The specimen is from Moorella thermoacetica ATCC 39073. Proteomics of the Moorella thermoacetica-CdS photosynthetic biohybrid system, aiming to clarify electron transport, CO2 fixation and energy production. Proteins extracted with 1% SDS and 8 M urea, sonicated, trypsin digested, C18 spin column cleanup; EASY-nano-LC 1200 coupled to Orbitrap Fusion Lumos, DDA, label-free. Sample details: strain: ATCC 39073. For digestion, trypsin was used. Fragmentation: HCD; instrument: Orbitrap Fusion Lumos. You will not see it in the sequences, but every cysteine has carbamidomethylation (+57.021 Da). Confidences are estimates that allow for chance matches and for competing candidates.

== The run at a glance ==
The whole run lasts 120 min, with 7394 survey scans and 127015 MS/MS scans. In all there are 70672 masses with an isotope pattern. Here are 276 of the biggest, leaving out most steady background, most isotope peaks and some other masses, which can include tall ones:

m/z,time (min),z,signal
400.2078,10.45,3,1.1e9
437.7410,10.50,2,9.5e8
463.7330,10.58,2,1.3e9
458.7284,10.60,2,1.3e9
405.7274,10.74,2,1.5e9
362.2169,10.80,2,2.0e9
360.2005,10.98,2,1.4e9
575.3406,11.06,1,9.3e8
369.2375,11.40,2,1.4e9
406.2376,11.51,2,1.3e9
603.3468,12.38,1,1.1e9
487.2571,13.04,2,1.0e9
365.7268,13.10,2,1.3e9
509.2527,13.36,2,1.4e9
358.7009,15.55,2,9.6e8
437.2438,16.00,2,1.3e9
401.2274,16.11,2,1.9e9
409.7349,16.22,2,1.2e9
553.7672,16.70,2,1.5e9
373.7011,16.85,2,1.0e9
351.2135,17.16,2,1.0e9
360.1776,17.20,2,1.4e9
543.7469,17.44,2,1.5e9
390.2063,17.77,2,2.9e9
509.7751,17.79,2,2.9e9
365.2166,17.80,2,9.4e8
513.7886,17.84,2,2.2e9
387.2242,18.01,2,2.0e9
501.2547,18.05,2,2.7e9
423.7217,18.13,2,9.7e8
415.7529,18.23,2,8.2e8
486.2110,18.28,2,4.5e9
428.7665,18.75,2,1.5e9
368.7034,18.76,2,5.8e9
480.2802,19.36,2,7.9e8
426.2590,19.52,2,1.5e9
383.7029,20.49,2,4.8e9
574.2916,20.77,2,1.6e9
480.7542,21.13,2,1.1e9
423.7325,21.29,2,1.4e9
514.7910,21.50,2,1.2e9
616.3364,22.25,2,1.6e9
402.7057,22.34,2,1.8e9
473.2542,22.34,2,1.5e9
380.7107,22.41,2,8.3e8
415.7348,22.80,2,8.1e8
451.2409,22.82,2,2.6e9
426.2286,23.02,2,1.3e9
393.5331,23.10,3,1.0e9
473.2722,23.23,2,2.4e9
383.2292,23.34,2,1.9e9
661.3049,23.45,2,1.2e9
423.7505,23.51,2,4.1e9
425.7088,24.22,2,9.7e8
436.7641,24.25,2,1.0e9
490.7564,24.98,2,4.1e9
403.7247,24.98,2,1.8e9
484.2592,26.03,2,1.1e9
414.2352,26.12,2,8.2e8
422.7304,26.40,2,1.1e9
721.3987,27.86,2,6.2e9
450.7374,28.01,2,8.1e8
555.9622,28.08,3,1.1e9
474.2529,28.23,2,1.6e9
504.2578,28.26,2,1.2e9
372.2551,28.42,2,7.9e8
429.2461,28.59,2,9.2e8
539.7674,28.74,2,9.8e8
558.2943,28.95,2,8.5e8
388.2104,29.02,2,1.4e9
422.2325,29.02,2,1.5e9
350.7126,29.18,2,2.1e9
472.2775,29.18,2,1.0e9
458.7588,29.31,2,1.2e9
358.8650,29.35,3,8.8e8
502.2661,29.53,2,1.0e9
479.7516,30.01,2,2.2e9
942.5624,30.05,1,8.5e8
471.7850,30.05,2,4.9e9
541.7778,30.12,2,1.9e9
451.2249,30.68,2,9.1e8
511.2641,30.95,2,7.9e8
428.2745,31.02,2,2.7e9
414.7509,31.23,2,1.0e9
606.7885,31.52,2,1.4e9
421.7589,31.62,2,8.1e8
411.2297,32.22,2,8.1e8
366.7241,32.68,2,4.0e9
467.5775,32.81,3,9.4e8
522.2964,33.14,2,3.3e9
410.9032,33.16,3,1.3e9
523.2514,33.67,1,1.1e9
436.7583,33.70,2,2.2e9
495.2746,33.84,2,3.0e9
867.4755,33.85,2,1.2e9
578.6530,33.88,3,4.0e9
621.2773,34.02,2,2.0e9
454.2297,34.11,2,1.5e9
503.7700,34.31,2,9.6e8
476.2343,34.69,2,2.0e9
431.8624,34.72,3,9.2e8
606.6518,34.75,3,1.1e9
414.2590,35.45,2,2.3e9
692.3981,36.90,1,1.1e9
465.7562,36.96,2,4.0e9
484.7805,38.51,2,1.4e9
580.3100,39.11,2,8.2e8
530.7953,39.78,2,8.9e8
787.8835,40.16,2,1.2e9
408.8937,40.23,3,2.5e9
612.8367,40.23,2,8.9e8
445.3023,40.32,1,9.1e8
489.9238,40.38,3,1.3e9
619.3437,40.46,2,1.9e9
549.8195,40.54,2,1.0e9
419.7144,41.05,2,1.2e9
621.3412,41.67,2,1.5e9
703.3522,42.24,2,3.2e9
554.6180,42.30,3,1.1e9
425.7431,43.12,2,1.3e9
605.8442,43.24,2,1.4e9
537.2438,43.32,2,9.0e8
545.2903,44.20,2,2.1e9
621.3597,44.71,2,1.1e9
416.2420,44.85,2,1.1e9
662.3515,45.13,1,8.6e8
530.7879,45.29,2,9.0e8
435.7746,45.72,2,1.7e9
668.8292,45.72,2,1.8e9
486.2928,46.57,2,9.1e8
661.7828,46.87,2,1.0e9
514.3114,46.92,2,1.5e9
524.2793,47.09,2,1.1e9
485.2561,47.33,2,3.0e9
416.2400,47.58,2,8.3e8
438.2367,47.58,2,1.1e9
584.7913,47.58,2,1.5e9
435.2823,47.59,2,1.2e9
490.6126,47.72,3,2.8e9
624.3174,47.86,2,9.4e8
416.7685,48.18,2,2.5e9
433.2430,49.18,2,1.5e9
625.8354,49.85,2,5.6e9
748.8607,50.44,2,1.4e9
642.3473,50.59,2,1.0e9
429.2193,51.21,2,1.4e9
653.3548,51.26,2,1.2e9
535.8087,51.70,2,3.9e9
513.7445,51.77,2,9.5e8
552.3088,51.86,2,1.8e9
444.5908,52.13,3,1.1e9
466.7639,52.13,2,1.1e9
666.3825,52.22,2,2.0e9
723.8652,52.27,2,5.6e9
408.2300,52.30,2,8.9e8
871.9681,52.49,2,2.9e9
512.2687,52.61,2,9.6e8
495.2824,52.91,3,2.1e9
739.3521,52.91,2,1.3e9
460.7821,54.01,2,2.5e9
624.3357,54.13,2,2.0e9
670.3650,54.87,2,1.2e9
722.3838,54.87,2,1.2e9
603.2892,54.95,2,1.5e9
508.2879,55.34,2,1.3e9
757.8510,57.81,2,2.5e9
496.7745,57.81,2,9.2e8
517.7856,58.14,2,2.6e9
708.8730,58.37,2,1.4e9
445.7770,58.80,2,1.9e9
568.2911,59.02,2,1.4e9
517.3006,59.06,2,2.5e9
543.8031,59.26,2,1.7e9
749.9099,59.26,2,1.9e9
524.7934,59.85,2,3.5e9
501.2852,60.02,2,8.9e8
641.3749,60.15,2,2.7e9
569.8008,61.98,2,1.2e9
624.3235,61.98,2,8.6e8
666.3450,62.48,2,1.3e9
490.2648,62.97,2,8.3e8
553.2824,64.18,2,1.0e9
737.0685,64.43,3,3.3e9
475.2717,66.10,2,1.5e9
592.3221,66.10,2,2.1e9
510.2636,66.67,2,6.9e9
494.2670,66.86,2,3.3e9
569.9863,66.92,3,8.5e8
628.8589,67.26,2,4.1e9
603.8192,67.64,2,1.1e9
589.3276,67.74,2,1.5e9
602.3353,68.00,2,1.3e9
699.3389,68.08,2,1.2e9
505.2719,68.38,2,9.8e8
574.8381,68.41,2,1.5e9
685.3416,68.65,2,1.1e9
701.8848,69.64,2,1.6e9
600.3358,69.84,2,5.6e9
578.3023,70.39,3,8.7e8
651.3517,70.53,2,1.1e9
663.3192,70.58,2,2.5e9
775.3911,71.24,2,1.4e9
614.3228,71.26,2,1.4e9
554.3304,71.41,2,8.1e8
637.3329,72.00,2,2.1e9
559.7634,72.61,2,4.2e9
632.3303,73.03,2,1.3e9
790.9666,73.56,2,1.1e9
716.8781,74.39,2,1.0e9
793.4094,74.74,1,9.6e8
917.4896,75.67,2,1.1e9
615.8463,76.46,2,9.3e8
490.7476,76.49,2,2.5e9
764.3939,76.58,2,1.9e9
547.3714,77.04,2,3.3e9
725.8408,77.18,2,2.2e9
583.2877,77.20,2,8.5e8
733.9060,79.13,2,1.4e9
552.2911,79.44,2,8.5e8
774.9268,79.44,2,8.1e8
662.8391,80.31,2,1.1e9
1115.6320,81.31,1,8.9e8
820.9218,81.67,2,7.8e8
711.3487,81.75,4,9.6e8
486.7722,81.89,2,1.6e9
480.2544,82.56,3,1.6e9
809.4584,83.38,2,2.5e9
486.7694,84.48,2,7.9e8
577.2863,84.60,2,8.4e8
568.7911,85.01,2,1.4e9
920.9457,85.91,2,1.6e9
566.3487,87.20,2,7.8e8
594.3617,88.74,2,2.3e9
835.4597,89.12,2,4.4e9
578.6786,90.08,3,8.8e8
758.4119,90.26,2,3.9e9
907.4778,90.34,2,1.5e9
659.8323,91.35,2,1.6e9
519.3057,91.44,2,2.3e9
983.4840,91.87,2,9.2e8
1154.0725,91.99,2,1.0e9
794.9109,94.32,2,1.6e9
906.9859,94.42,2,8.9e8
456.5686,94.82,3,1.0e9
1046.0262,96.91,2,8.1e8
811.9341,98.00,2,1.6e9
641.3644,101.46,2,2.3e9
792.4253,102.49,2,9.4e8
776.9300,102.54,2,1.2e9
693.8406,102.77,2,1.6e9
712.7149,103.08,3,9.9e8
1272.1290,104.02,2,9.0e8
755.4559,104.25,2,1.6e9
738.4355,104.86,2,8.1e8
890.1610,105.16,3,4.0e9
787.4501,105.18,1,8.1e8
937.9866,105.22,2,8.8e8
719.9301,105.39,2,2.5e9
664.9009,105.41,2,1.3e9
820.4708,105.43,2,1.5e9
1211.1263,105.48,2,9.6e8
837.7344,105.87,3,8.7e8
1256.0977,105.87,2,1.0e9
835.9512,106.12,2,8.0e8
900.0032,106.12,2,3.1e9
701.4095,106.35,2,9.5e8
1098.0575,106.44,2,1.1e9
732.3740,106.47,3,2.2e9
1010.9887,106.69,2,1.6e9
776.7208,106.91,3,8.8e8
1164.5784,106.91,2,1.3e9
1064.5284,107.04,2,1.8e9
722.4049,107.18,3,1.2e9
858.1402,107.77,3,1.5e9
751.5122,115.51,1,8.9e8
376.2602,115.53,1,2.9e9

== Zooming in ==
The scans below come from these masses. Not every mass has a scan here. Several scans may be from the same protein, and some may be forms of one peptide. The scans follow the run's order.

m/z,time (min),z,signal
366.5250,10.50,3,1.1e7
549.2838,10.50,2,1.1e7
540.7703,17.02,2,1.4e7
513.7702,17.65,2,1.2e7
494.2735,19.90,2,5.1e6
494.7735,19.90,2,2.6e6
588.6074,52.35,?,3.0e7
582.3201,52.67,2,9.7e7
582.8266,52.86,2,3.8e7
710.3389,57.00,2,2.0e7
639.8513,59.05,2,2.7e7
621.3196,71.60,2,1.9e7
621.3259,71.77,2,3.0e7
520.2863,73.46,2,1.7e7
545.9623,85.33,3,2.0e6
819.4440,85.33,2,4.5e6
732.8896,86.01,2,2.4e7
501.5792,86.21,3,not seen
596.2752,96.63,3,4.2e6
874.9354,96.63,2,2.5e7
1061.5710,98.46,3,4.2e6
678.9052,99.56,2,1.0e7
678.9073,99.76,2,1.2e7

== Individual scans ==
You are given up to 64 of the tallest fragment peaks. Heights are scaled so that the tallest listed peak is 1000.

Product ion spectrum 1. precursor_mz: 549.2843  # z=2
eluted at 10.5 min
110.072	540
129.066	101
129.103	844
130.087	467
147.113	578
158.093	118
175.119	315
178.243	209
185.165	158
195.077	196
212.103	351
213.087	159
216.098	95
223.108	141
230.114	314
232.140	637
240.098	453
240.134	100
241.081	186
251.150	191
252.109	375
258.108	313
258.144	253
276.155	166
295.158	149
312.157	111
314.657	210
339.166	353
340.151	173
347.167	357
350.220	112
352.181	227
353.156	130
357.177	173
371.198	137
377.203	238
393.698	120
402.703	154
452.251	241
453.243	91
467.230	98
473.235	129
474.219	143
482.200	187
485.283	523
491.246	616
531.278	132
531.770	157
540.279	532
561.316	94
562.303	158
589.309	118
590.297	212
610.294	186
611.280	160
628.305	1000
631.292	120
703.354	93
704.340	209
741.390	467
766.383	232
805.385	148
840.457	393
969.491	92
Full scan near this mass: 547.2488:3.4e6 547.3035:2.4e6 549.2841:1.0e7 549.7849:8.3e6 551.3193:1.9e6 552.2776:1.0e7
ID: QEVIHNTEK (99%)
Matched peaks:
y1+: 147.113
y2+: 276.155
y3+: 377.203
y4+: 491.246
y5+: 628.305
y5++: 314.657
y6+: 741.390
y6++: 371.198
y7+: 840.457
y8+: 969.491
b2+: 258.108
b3+: 357.177
y1-H2O+: 129.103
y1-NH3+: 130.087
y2-H2O+: 258.144
y4-H2O+: 473.235
y4-NH3+: 474.219
y5-H2O+: 610.294
y5-NH3+: 611.280
b2-H2O+: 240.098
b2-NH3+: 241.081
b3-H2O+: 339.166
b3-NH3+: 340.151
b4-H2O+: 452.251
b5-H2O+: 589.309
b5-NH3+: 590.297
b5-H2O++: 295.158
b6-H2O+: 703.354
b6-NH3+: 704.340
b6-H2O++: 352.181
b7-NH3+: 805.385
b7-H2O++: 402.703
b8-H2O++: 467.230
a2+: 230.114
prec-H2O++: 540.279
internal NT: 216.098
internal IH: 251.150
internal HN: 252.109
internal VIH: 350.220
internal HNT: 353.156
internal HNTE: 482.200
immonium H: 110.072

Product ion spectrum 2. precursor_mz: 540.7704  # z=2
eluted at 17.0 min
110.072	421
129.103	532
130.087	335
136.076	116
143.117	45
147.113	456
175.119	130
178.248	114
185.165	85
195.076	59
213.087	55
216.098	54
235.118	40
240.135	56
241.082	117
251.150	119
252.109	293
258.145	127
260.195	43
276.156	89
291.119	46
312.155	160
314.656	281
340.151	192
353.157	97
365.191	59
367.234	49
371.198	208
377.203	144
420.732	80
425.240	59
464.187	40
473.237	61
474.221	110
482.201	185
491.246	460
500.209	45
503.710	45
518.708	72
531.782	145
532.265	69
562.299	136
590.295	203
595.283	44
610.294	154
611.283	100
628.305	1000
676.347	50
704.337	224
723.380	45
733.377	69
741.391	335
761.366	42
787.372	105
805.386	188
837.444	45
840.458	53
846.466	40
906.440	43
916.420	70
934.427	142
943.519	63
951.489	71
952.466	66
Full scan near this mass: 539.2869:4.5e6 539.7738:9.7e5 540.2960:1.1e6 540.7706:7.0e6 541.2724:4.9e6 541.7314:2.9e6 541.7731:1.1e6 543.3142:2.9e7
Relative to scan 1, this peptide measures about 17.03 Da lighter. Shared peaks include that scan's y2+, y3+, y4+, y5+, y5++, y6+, y6++ and y7+. Shifted by that mass: scan 1's b2+ to 241.082, b3+ to 340.151.
ID: [-17.0265]-QEVIHNTEK (99%)
Matched peaks:
y1+: 147.113
y2+: 276.156
y3+: 377.203
y4+: 491.246
y5+: 628.305
y5++: 314.656
y6+: 741.391
y6++: 371.198
y7+: 840.458
y7++: 420.732
b2+: 241.082
b3+: 340.151
b5+: 590.295
b6+: 704.337
b7+: 805.386
b8+: 934.427
y1-H2O+: 129.103
y1-NH3+: 130.087
y2-H2O+: 258.145
y4-H2O+: 473.237
y4-NH3+: 474.221
y5-H2O+: 610.294
y5-NH3+: 611.283
y6-H2O+: 723.380
y8-H2O+: 951.489
y8-NH3+: 952.466
b7-H2O+: 787.372
b8-H2O+: 916.420
a2+: 213.087
a3+: 312.155
a5+: 562.299
internal NT: 216.098
internal IH: 251.150
internal HN: 252.109
internal HNT: 353.157
internal IHN: 365.191
internal HNTE: 482.201
immonium H: 110.072

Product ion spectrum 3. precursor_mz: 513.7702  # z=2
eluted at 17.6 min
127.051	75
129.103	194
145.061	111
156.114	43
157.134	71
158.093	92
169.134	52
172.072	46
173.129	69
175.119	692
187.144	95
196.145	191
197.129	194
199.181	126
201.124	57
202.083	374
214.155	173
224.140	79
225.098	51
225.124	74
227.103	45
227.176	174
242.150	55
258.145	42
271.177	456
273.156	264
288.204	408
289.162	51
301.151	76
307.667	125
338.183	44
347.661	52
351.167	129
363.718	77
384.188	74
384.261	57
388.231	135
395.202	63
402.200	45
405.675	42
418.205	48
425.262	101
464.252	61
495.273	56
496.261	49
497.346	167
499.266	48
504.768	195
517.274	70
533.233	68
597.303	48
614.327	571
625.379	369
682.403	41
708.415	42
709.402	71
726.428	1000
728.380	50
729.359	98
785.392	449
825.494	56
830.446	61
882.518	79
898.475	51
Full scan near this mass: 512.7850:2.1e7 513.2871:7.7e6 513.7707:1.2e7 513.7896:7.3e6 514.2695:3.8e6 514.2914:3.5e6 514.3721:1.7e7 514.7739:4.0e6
ID: QLGNPEVNR (99%)
Matched peaks:
y1+: 175.119
y2+: 289.162
y3+: 388.231
y4+: 517.274
y5+: 614.327
y5++: 307.667
y7+: 785.392
y8+: 898.475
b2+: 242.150
y1-NH3+: 158.093
y4-H2O+: 499.266
y5-NH3+: 597.303
b2-H2O+: 224.140
b2-NH3+: 225.124
b4-H2O+: 395.202
a2+: 214.155
a3+: 271.177
prec-H2O++: 504.768
Apparently also in the isolation window: SGGVTISHLR (2+), giving b2+ 145.061, b3+ 202.083, y2+ 288.204, b4+ 301.151, b5+ 402.200, y3+ 425.262, y5+ 625.379, y6+ 726.428, y7+ 825.494, y8+ 882.518

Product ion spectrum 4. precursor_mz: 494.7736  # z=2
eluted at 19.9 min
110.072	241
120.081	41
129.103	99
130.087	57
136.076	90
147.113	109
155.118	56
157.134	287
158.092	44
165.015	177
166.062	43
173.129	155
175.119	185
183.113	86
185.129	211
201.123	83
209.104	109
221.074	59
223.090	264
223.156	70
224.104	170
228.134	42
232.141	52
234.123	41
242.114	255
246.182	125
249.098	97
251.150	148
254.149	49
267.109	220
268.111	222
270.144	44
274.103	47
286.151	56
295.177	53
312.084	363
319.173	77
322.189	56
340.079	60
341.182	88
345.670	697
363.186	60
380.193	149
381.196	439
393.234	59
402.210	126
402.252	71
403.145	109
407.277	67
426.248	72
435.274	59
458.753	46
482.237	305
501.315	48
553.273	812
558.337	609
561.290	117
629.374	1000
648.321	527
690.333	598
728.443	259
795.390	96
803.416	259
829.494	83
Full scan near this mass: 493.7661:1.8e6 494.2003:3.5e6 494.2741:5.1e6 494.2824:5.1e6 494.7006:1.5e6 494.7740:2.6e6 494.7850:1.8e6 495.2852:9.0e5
ID: ALLHAYGSR at M+1 (99%)
Matched peaks:
y1+: 175.119
y3+: 319.173
y4+: 482.237
y5+: 553.273
y6+: 690.333
y6++: 345.670
y7+: 803.416
y7++: 402.210
y8++: 458.753
b2+: 185.129
b4+: 435.274
y1-NH3+: 158.092
a2+: 157.134
a4+: 407.277
internal LHA: 322.189
immonium H: 110.072
immonium Y: 136.076

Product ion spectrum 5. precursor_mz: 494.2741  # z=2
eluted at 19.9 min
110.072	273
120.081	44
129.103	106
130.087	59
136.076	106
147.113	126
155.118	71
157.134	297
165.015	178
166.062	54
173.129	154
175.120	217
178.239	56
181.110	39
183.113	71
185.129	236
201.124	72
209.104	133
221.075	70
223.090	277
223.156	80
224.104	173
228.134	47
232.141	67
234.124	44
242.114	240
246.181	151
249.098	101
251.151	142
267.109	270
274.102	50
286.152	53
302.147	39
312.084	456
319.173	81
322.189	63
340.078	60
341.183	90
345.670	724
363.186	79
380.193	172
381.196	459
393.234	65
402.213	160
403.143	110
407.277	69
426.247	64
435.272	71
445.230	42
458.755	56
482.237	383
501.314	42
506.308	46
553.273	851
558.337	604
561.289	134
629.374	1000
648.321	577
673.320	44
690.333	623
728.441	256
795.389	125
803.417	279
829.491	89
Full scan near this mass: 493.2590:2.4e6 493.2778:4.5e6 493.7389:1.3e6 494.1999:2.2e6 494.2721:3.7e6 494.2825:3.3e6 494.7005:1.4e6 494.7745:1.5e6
ID: ALLHAYGSR (99%)
Matched peaks:
y1+: 175.120
y3+: 319.173
y4+: 482.237
y5+: 553.273
y6+: 690.333
y6++: 345.670
y7+: 803.417
y7++: 402.213
y8++: 458.755
b2+: 185.129
b4+: 435.272
b5+: 506.308
y3-NH3+: 302.147
a2+: 157.134
a4+: 407.277
internal LHA: 322.189
immonium H: 110.072
immonium Y: 136.076
Apparently also in the isolation window: ASTVAGVVQR (2+), giving y4+ 501.314, y5+ 558.337, y6+ 629.374, y7+ 728.441, y8+ 829.491

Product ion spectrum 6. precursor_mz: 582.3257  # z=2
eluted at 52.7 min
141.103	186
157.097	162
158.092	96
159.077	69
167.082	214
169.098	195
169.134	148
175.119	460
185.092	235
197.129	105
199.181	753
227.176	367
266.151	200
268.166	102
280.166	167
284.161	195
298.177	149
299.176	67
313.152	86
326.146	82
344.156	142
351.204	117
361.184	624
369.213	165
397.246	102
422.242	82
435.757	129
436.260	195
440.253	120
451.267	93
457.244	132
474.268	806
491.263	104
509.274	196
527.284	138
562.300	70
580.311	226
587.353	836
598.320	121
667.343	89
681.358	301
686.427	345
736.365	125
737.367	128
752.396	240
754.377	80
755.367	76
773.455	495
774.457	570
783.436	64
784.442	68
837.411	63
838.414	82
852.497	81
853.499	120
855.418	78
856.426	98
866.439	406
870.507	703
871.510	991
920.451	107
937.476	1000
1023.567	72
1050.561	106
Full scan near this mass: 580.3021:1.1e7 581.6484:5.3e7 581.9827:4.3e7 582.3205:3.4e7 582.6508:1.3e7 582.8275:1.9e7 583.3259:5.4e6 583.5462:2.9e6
ID: LLANATELYR (99%)
Matched peaks:
y1+: 175.119
y3+: 451.267
y4+: 580.311
y5+: 681.358
y6+: 752.396
y7+: 866.439
y8+: 937.476
y9+: 1050.561
b2+: 227.176
y1-NH3+: 158.092
y4-H2O+: 562.300
y8-NH3+: 920.451
a2+: 199.181

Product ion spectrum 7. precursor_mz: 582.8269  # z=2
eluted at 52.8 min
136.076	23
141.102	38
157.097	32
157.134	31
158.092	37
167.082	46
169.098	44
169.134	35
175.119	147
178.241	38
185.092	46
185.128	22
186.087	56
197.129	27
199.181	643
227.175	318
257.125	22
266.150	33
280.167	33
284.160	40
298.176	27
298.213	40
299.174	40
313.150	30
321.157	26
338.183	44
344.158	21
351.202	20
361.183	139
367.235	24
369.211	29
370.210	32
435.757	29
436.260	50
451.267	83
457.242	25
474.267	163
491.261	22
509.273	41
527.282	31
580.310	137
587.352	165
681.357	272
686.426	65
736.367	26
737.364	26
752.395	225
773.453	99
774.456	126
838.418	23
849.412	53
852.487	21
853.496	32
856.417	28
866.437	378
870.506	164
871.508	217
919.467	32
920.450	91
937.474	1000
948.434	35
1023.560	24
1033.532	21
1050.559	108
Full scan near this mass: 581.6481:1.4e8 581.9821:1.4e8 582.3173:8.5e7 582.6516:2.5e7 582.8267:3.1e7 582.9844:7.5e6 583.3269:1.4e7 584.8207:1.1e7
ID: LLANATELYR at M+1 (99%)
Matched peaks:
y1+: 175.119
y2+: 338.183
y3+: 451.267
y4+: 580.310
y5+: 681.357
y6+: 752.395
y7+: 866.437
y8+: 937.474
y9+: 1050.559
b2+: 227.175
b3+: 298.213
y1-NH3+: 158.092
y2-NH3+: 321.157
y7-NH3+: 849.412
y8-H2O+: 919.467
y8-NH3+: 920.450
y9-NH3+: 1033.532
a2+: 199.181
internal LA-CO: 157.134
internal LA: 185.128
internal AN: 186.087
internal ANA: 257.125
internal LAN: 299.174
internal LANA: 370.210
immonium Y: 136.076

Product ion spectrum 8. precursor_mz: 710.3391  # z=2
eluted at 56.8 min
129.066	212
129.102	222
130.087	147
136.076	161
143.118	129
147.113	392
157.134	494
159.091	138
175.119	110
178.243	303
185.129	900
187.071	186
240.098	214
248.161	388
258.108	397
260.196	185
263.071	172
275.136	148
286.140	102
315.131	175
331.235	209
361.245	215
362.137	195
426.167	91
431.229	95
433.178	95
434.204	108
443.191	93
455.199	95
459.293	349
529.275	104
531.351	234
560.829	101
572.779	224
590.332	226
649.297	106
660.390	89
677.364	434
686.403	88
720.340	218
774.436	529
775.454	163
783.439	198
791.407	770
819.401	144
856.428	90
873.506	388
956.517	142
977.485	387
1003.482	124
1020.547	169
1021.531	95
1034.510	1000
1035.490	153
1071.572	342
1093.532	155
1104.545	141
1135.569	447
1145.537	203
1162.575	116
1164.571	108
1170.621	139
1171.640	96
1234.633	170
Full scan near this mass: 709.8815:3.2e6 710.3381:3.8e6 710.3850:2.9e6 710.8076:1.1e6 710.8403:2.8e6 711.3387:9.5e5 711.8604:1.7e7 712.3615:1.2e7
ID: AGEQGWNSMGAALK (99%)
Matched peaks:
y1+: 147.113
y2+: 260.196
y3+: 331.235
y5+: 459.293
y6+: 590.332
y7+: 677.364
y8+: 791.407
y9+: 977.485
y10+: 1034.510
y11+: 1162.575
b2+: 129.066
b3+: 258.108
b5+: 443.191
y1-H2O+: 129.102
y1-NH3+: 130.087
y11-NH3+: 1145.537
y11-H2O++: 572.779
b3-H2O+: 240.098
b5-NH3+: 426.167
internal GEQ: 315.131
immonium W: 159.091
Apparently also in the isolation window: IAVDM[+15.9949]VNEGLITK (2+), giving b2+ 185.129, y2+ 248.161, y3+ 361.245, y5+ 531.351, y6+ 660.390, y7+ 774.436, y8+ 873.506, y9+ 1020.547, y10+ 1135.569, y11+ 1234.633

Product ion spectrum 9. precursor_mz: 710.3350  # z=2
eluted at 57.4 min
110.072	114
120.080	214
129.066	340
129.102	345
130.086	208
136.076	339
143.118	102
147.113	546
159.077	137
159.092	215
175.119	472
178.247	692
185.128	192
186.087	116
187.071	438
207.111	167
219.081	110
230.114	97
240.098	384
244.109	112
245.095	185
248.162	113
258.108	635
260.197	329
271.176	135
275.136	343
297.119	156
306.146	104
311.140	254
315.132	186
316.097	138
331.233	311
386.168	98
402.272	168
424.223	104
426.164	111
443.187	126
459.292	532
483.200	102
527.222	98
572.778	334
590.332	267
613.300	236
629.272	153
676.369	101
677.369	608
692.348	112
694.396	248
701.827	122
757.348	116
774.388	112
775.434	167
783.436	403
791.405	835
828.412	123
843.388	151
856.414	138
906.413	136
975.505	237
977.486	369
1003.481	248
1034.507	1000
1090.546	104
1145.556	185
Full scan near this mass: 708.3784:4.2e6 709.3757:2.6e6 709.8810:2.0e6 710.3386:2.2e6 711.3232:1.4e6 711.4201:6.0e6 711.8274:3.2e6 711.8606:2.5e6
Same precursor as scan 8. Shared peaks include that scan's y2+, y3+, y5+, y6+, y7+, y8+, y9+ and y10+.
ID: AGEQGWNSMGAALK (90%)
Matched peaks:
y1+: 147.113
y2+: 260.197
y3+: 331.233
y4+: 402.272
y5+: 459.292
y6+: 590.332
y7+: 677.369
y8+: 791.405
y9+: 977.486
y10+: 1034.507
b2+: 129.066
b3+: 258.108
b4+: 386.168
b5+: 443.187
b6+: 629.272
y1-H2O+: 129.102
y1-NH3+: 130.086
y8-NH3+: 774.388
y11-NH3+: 1145.556
y11-H2O++: 572.778
b3-H2O+: 240.098
b5-NH3+: 426.164
a3+: 230.114
prec-NH3++: 701.827
internal GE-CO: 159.077
internal AL: 185.128
internal QG: 186.087
internal GE: 187.071
internal SM: 219.081
internal GW: 244.109
internal GEQ-H2O: 297.119
internal GEQ: 315.132
immonium W: 159.092

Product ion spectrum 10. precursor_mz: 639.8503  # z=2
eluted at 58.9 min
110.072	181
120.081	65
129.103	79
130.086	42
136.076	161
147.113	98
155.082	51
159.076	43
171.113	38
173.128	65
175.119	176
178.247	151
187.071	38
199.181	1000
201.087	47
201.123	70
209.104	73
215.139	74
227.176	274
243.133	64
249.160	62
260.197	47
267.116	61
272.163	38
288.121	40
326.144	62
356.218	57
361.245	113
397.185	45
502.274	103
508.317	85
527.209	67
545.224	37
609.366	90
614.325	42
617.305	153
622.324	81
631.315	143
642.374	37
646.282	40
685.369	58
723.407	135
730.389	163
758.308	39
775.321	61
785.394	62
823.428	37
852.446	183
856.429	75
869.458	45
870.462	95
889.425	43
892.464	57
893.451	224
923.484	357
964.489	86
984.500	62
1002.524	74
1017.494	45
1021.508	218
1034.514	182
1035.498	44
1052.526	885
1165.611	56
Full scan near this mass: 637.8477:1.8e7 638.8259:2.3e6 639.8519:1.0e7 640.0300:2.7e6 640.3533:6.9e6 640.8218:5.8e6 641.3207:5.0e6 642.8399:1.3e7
ID: LIEAENTFTIK (99%)
Matched peaks:
y1+: 147.113
y2+: 260.197
y3+: 361.245
y4+: 508.317
y5+: 609.366
y6+: 723.407
y7+: 852.446
y8+: 923.484
y9+: 1052.526
y10+: 1165.611
b2+: 227.176
b3+: 356.218
y1-H2O+: 129.103
y1-NH3+: 130.086
y9-H2O+: 1034.514
y9-NH3+: 1035.498
a2+: 199.181
internal EA: 201.087
internal TI: 215.139
internal IE: 243.133
immonium F: 120.081

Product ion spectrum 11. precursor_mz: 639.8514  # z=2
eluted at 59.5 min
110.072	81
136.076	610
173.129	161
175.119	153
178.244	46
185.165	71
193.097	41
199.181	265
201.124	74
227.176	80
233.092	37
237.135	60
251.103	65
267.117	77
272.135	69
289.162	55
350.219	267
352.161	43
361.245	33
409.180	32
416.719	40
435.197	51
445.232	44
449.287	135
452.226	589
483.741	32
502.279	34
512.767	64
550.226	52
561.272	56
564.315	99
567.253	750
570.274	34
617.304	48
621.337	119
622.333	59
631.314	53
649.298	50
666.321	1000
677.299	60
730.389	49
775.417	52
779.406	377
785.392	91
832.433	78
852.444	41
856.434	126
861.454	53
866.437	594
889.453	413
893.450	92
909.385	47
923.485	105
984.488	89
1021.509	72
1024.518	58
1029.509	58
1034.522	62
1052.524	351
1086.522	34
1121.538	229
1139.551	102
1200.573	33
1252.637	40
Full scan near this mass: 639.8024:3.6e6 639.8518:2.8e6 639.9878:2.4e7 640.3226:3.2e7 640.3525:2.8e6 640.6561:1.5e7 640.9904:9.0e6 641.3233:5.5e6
Same precursor as scan 10. Shared peaks include scan 10's b2+, y3+, y7+, y8+ and y9+.
ID: LIEAENTFTIK (90%)
Matched peaks:
y3+: 361.245
y7+: 852.444
y8+: 923.485
y9+: 1052.524
b2+: 227.176
y9-H2O+: 1034.522
a2+: 199.181
Apparently also in the isolation window: LVHVDGPGGGYSLVDYNR (3+), giving y1+ 175.119, y2+ 289.162, b3+ 350.219, b4+ 449.287, y3+ 452.226, b5+ 564.315, y4+ 567.253, b6+ 621.337, y5+ 666.321, y6+ 779.406, b9+ 832.433, y7+ 866.437, b10+ 889.453, y9+ 1086.522, b12+ 1139.551, y11+ 1200.573, b13+ 1252.637

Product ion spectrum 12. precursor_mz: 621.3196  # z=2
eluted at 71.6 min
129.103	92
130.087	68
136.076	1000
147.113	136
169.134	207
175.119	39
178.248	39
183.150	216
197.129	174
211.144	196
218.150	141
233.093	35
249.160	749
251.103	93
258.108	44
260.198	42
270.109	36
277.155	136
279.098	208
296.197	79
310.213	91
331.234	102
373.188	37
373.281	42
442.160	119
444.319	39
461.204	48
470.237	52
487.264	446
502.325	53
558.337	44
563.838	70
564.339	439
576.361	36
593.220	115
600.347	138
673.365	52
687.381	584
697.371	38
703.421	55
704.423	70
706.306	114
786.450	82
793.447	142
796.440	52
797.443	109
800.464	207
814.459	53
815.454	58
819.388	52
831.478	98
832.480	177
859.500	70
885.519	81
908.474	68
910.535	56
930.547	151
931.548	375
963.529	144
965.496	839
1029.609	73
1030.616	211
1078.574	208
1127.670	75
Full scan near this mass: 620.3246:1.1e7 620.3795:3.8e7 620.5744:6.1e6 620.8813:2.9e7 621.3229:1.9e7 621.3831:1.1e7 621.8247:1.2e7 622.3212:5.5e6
ID: YLGDYQEILK (90%)
Matched peaks:
y1+: 147.113
y2+: 260.198
y3+: 373.281
y4+: 502.325
y6+: 793.447
y7+: 908.474
y8+: 965.496
y9+: 1078.574
b2+: 277.155
y1-H2O+: 129.103
y1-NH3+: 130.087
a2+: 249.160
immonium Y: 136.076
Apparently also in the isolation window: LPVVQQMILAK (2+), giving b2+ 211.144, y2+ 218.150, b3+ 310.213, y3+ 331.234, y4+ 444.319, y6+ 703.421, b7+ 796.440, y7+ 831.478, y8+ 930.547, y9+ 1029.609

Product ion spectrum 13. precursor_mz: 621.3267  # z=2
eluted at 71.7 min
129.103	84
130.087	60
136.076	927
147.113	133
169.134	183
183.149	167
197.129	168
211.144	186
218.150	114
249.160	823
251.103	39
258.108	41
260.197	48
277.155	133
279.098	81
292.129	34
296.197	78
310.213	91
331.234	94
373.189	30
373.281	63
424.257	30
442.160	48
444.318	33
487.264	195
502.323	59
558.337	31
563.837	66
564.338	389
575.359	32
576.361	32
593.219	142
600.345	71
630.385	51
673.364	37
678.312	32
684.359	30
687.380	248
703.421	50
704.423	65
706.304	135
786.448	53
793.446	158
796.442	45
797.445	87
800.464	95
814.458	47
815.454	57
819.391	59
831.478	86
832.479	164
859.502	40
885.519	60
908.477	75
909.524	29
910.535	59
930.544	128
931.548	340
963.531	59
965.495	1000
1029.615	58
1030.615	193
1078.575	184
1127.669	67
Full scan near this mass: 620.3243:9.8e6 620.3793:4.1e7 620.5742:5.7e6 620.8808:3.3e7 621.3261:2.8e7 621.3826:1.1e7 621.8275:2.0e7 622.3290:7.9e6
Same precursor as scan 12 and at about the same time. Shared peaks include that scan's y1+, y2+, y3+, y4+, y6+, y7+, y8+ and y9+.
ID: YLGDYQEILK (99%)
Matched peaks:
y1+: 147.113
y2+: 260.197
y3+: 373.281
y4+: 502.323
y5+: 630.385
y6+: 793.446
y7+: 908.477
y8+: 965.495
y9+: 1078.575
b2+: 277.155
y1-H2O+: 129.103
y1-NH3+: 130.087
a2+: 249.160
internal DY-CO: 251.103
internal QE: 258.108
internal DY: 279.098
internal YQ: 292.129
immonium Y: 136.076
Apparently also in the isolation window: LPVVQQMILAK (2+), giving b2+ 211.144, y2+ 218.150, b3+ 310.213, y3+ 331.234, y4+ 444.318, y5+ 575.359, y6+ 703.421, b7+ 796.442, y7+ 831.478, b8+ 909.524, y8+ 930.544, y9+ 1029.615

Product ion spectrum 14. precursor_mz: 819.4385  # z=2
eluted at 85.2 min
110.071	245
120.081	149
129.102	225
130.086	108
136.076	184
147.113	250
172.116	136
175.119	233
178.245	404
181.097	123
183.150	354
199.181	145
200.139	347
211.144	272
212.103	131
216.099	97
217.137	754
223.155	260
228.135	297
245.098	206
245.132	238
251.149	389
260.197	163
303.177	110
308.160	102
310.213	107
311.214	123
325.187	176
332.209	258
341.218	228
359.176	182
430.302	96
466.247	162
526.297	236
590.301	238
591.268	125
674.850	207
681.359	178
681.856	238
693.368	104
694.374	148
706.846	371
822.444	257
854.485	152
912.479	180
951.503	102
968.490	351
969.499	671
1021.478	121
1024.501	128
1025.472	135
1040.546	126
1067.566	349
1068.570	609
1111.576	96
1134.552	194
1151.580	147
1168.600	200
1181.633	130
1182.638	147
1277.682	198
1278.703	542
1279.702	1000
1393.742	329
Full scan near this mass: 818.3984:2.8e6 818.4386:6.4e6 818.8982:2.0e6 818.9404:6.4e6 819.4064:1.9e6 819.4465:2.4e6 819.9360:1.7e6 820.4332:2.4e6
ID: MINPIVFQQVYQR at M+2 (99%)
Matched peaks:
y1+: 175.119
y2+: 303.177
y3+: 466.247
y5+: 693.368
y7+: 968.490
y8+: 1067.566
y10+: 1277.682
b2+: 245.132
b3+: 359.176
a2+: 217.137
immonium F: 120.081
immonium Y: 136.076
y5+ M+1: 694.374
y7+ M+1: 969.499
y8+ M+1: 1068.570

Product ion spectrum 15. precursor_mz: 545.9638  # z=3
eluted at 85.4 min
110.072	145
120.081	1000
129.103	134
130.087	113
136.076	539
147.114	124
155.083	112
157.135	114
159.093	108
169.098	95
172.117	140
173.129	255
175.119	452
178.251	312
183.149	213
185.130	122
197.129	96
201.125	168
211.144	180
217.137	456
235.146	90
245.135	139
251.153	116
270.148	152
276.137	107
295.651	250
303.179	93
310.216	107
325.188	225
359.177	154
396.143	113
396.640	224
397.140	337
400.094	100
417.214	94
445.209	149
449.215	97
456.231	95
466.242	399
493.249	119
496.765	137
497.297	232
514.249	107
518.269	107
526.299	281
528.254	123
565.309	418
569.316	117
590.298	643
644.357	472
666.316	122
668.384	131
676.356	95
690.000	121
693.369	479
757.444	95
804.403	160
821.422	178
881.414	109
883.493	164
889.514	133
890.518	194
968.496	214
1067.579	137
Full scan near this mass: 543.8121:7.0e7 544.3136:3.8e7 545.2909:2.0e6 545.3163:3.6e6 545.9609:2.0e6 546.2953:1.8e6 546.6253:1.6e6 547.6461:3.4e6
ID: MINPIVFQQVYQR (99%)
Matched peaks:
y1+: 175.119
y2+: 303.179
y3+: 466.242
y4+: 565.309
y5+: 693.369
y6+: 821.422
y7+: 968.496
y8+: 1067.579
b2+: 245.135
b3+: 359.177
b4+: 456.231
b5+: 569.316
b6+: 668.384
y3-NH3+: 449.215
y6-NH3+: 804.403
a2+: 217.137
internal PI-CO: 183.149
internal PI: 211.144
internal FQ: 276.137
internal PIV: 310.216
internal INP: 325.188
immonium F: 120.081
immonium Y: 136.076
Apparently also in the isolation window: HLVFFIGSFPGAAM[+15.9949]K (3+), giving y1+ 147.114, b2+ 251.153, y5+ 493.249, y6+ 590.298, b5+ 644.357, b6+ 757.444

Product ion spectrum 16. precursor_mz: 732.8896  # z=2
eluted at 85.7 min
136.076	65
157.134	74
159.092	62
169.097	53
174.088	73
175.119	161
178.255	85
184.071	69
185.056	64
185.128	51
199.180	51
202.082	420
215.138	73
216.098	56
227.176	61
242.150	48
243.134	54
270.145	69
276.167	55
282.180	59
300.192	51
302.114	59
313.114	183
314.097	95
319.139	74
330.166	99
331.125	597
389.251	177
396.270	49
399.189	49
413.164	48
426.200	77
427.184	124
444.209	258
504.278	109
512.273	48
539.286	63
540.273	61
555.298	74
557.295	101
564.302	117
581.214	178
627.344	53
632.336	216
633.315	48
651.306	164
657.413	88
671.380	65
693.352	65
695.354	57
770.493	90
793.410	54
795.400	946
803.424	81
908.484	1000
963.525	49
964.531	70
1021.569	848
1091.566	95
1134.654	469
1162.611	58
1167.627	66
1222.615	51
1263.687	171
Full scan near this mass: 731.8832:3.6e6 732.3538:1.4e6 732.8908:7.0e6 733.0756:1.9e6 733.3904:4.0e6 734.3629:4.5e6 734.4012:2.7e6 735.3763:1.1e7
ID: NSELLIYQDLTR (99%)
Matched peaks:
y1+: 175.119
y2+: 276.167
y3+: 389.251
y4+: 504.278
y5+: 632.336
y6+: 795.400
y7+: 908.484
y8+: 1021.569
y9+: 1134.654
y10+: 1263.687
b2+: 202.082
b3+: 331.125
b4+: 444.209
b5+: 557.295
b2-H2O+: 184.071
b2-NH3+: 185.056
b3-H2O+: 313.114
b3-NH3+: 314.097
b4-H2O+: 426.200
b4-NH3+: 427.184
b5-H2O+: 539.286
b5-NH3+: 540.273
a2+: 174.088
internal LL-CO: 199.180
internal LT: 215.138
internal LL: 227.176
internal EL: 243.134
internal SEL: 330.166
immonium Y: 136.076

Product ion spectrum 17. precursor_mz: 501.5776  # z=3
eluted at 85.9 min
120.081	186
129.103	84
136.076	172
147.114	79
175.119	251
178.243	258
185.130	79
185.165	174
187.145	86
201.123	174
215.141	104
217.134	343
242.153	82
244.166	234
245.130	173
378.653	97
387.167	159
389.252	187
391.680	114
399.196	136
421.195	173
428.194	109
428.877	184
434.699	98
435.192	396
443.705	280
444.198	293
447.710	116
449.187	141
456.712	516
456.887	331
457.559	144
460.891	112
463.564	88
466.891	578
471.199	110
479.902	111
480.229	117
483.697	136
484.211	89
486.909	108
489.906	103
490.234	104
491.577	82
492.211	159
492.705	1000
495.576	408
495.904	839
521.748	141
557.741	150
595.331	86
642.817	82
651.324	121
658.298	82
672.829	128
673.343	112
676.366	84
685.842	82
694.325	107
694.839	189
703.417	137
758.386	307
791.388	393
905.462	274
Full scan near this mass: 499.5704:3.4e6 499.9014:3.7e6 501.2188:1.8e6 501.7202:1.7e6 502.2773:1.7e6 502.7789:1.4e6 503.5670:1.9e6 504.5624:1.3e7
ID: no reliable match

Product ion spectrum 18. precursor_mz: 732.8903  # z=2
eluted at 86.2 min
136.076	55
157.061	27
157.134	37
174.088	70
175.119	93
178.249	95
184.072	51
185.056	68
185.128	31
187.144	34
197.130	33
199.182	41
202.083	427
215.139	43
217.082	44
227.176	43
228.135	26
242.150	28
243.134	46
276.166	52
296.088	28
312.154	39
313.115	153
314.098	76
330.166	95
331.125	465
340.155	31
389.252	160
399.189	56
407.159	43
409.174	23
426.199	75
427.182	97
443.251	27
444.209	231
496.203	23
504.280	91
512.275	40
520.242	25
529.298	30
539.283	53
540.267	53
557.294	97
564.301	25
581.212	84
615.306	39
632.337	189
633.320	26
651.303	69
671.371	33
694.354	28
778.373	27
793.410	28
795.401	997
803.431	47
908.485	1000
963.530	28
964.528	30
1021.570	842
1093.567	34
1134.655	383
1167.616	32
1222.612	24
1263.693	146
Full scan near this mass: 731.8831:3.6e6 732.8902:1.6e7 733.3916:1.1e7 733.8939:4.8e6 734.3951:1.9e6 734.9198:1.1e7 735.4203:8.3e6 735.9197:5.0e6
The same precursor as scan 16 and at about the same time. Recurring here: scan 16's y3+, y4+, y5+, y6+, y7+, y8+, y9+ and y10+.
ID: NSELLIYQDLTR (99%)
Matched peaks:
y1+: 175.119
y2+: 276.166
y3+: 389.252
y4+: 504.280
y5+: 632.337
y6+: 795.401
y7+: 908.485
y8+: 1021.570
y9+: 1134.655
y10+: 1263.693
b2+: 202.083
b3+: 331.125
b4+: 444.209
b5+: 557.294
y5-NH3+: 615.306
y6-NH3+: 778.373
b2-H2O+: 184.072
b2-NH3+: 185.056
b3-H2O+: 313.115
b3-NH3+: 314.098
b4-H2O+: 426.199
b4-NH3+: 427.182
b5-H2O+: 539.283
b5-NH3+: 540.267
a2+: 174.088
a5+: 529.298
internal LT-CO: 187.144
internal LT-H2O: 197.130
internal LL-CO: 199.182
internal LT: 215.139
internal SE: 217.082
internal LL: 227.176
internal EL: 243.134
internal SEL-H2O: 312.154
internal SEL: 330.166
internal YQD: 407.159
internal SELL: 443.251
internal IYQD: 520.242
immonium Y: 136.076

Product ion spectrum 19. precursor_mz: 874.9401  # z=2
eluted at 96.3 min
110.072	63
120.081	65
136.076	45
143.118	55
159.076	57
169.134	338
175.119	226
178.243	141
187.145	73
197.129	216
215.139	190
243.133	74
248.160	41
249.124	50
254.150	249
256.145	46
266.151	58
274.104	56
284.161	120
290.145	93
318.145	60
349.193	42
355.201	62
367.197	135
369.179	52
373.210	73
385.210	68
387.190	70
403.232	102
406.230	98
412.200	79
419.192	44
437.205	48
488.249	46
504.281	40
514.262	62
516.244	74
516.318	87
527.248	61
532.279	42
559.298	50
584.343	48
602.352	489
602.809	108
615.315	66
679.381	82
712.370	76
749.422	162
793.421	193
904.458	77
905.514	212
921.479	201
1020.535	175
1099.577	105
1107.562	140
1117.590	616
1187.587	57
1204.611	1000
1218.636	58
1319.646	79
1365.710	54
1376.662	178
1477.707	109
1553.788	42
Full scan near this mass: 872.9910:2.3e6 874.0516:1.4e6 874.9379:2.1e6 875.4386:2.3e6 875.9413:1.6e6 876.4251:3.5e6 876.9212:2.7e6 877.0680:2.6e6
ID: GTLTGDPWQNYLLDR (90%)
Matched peaks:
y1+: 175.119
y2+: 290.145
y3+: 403.232
y4+: 516.318
y5+: 679.381
y6+: 793.421
y7+: 921.479
y8+: 1107.562
y9+: 1204.611
y9++: 602.809
y10+: 1319.646
y11+: 1376.662
y12+: 1477.707
b2+: 159.076
b4+: 373.210
y7-NH3+: 904.458
y9-NH3+: 1187.587
b3-H2O+: 254.150
b4-H2O+: 355.201
b6-H2O+: 527.248
internal TL-CO: 187.145
internal TL-H2O: 197.129
internal TL: 215.139
internal TGD: 274.104
internal LTGD: 387.190
internal PWQ: 412.200
internal NYLL: 504.281
immonium Y: 136.076

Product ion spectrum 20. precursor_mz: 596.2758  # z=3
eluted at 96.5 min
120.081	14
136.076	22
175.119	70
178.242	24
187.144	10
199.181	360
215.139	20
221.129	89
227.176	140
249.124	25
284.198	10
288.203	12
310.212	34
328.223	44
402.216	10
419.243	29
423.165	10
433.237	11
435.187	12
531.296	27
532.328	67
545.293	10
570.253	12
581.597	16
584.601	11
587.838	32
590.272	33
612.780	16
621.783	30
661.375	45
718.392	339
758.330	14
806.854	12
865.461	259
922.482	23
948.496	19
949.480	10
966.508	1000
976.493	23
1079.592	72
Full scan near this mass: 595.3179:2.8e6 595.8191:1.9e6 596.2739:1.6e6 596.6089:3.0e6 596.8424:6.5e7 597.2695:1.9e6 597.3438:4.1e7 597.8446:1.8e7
ID: unknown

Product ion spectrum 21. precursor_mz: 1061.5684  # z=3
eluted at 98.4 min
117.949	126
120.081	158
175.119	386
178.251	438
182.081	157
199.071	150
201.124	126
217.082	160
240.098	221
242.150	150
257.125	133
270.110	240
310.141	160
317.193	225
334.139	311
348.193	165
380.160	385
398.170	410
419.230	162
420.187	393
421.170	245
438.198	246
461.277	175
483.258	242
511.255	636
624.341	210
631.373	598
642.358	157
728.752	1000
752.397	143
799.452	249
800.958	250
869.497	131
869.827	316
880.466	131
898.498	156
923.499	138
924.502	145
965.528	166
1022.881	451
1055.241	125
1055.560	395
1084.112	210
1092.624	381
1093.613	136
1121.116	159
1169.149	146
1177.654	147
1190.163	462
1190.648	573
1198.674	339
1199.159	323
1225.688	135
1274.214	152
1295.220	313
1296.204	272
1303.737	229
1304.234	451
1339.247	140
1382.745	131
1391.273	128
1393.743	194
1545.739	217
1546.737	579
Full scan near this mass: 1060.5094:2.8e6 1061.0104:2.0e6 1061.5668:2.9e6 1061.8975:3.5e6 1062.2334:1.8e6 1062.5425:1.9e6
ID: DTANSSPIPDWAGLRPLELPGPVRPVEAAR at M+1 (90%)
Matched peaks:
y1+: 175.119
y3+: 317.193
y6+: 642.358
y12++: 631.373
y15++: 800.958
y20++: 1092.624
y22++: 1198.674
y24++: 1303.737
y27+++: 965.528
b2+: 217.082
y6-H2O+: 624.341
y20-NH3++: 1084.112
y24-NH3++: 1295.220
b2-H2O+: 199.071
b3-H2O+: 270.110
prec-NH3+++: 1055.560
internal AGL: 242.150
y24++ M+1: 1304.234

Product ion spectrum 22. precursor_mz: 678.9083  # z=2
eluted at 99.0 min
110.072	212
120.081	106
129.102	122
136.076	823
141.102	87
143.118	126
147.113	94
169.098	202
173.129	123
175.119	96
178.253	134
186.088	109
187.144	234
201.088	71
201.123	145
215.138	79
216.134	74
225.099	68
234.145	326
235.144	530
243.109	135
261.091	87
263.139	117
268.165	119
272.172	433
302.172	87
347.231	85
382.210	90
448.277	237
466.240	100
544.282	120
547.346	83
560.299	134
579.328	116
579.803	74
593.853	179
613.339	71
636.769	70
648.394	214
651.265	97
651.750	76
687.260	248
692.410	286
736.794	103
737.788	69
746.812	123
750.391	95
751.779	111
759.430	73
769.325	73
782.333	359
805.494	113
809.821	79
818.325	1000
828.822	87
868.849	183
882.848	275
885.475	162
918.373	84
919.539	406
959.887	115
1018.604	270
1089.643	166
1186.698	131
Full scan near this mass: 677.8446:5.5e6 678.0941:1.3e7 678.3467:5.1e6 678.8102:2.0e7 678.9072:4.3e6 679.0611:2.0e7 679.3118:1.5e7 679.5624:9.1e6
ID: GLPAVNILLYGAR (90%)
Matched peaks:
y1+: 175.119
y4+: 466.240
y5+: 579.328
y6+: 692.410
y7+: 805.494
y8+: 919.539
y9+: 1018.604
y10+: 1089.643
y11+: 1186.698
y11++: 593.853
b3+: 268.165
a2+: 143.118
internal PAVN: 382.210
immonium Y: 136.076

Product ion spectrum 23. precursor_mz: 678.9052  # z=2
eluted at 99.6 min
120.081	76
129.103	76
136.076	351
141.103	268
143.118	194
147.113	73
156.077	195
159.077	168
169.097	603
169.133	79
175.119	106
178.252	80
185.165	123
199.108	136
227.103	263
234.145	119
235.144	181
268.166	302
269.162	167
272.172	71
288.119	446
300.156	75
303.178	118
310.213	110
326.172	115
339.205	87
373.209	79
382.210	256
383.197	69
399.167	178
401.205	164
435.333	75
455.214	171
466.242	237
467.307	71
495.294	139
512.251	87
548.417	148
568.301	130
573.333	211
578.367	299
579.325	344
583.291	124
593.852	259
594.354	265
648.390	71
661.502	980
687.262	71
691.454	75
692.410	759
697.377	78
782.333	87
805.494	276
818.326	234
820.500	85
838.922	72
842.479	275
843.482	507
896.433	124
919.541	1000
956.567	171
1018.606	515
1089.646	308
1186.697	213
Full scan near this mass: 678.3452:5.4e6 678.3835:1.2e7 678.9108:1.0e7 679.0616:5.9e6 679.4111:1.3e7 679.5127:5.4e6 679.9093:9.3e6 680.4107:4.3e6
The same precursor as scan 22. The peaks in common include that scan's y5+, y6+, y7+, y8+, y9+, y10+, y11+ and y11++.
ID: GLPAVNILLYGAR (99%)
Matched peaks:
y1+: 175.119
y3+: 303.178
y4+: 466.242
y5+: 579.325
y6+: 692.410
y7+: 805.494
y8+: 919.541
y9+: 1018.606
y10+: 1089.646
y11+: 1186.697
y11++: 593.852
b3+: 268.166
b4+: 339.205
a2+: 143.118
internal PAVN: 382.210
internal PAVNI: 495.294
immonium Y: 136.076
y11++ M+1: 594.354

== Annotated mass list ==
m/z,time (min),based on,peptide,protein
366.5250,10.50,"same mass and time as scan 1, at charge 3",QEVIHNTEK,AAA+ ATPase domain-containing protein (Q2RG35)
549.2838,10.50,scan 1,QEVIHNTEK,AAA+ ATPase domain-containing protein (Q2RG35)
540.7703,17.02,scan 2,[-17.0265]-QEVIHNTEK,AAA+ ATPase domain-containing protein (Q2RG35)
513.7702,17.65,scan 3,QLGNPEVNR,AAA+ ATPase domain-containing protein (Q2RG35)
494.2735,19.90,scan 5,ALLHAYGSR,AAA+ ATPase domain-containing protein (Q2RG35)
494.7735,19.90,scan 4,ALLHAYGSR at M+1,AAA+ ATPase domain-containing protein (Q2RG35)
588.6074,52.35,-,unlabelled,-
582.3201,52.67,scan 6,LLANATELYR,AAA+ ATPase domain-containing protein (Q2RG35)
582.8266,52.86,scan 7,LLANATELYR at M+1,AAA+ ATPase domain-containing protein (Q2RG35)
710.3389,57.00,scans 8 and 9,AGEQGWNSMGAALK,AAA+ ATPase domain-containing protein (Q2RG35)
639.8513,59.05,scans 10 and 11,LIEAENTFTIK,AAA+ ATPase domain-containing protein (Q2RG35)
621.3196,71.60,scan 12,YLGDYQEILK,AAA+ ATPase domain-containing protein (Q2RG35)
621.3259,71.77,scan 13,YLGDYQEILK,AAA+ ATPase domain-containing protein (Q2RG35)
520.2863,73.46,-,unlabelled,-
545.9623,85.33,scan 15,MINPIVFQQVYQR,AAA+ ATPase domain-containing protein (Q2RG35)
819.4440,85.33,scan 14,MINPIVFQQVYQR at M+2,AAA+ ATPase domain-containing protein (Q2RG35)
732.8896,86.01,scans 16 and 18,NSELLIYQDLTR,AAA+ ATPase domain-containing protein (Q2RG35)
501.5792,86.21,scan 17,unlabelled,-
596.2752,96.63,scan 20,unlabelled,-
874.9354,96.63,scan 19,GTLTGDPWQNYLLDR,AAA+ ATPase domain-containing protein (Q2RG35)
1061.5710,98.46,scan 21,DTANSSPIPDWAGLRPLELPGPVRPVEAAR at M+1,AAA+ ATPase domain-containing protein (Q2RG35)
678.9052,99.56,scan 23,GLPAVNILLYGAR,AAA+ ATPase domain-containing protein (Q2RG35)
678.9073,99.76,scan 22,GLPAVNILLYGAR,AAA+ ATPase domain-containing protein (Q2RG35)

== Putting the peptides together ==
- Scans 1, 2, 3, 4, 5, 6, 7, 8, 9, 10, 11, 12, 13, 14, 15, 16, 18, 19, 21, 22 and 23: 12 peptides of AAA+ ATPase domain-containing protein (Moth_2317, Q2RG35). These scans cover residues 1-25, 38-46, 59-108, 159-188, 260-268, 272-284, 294-302 and 313-322 of its 474 residues.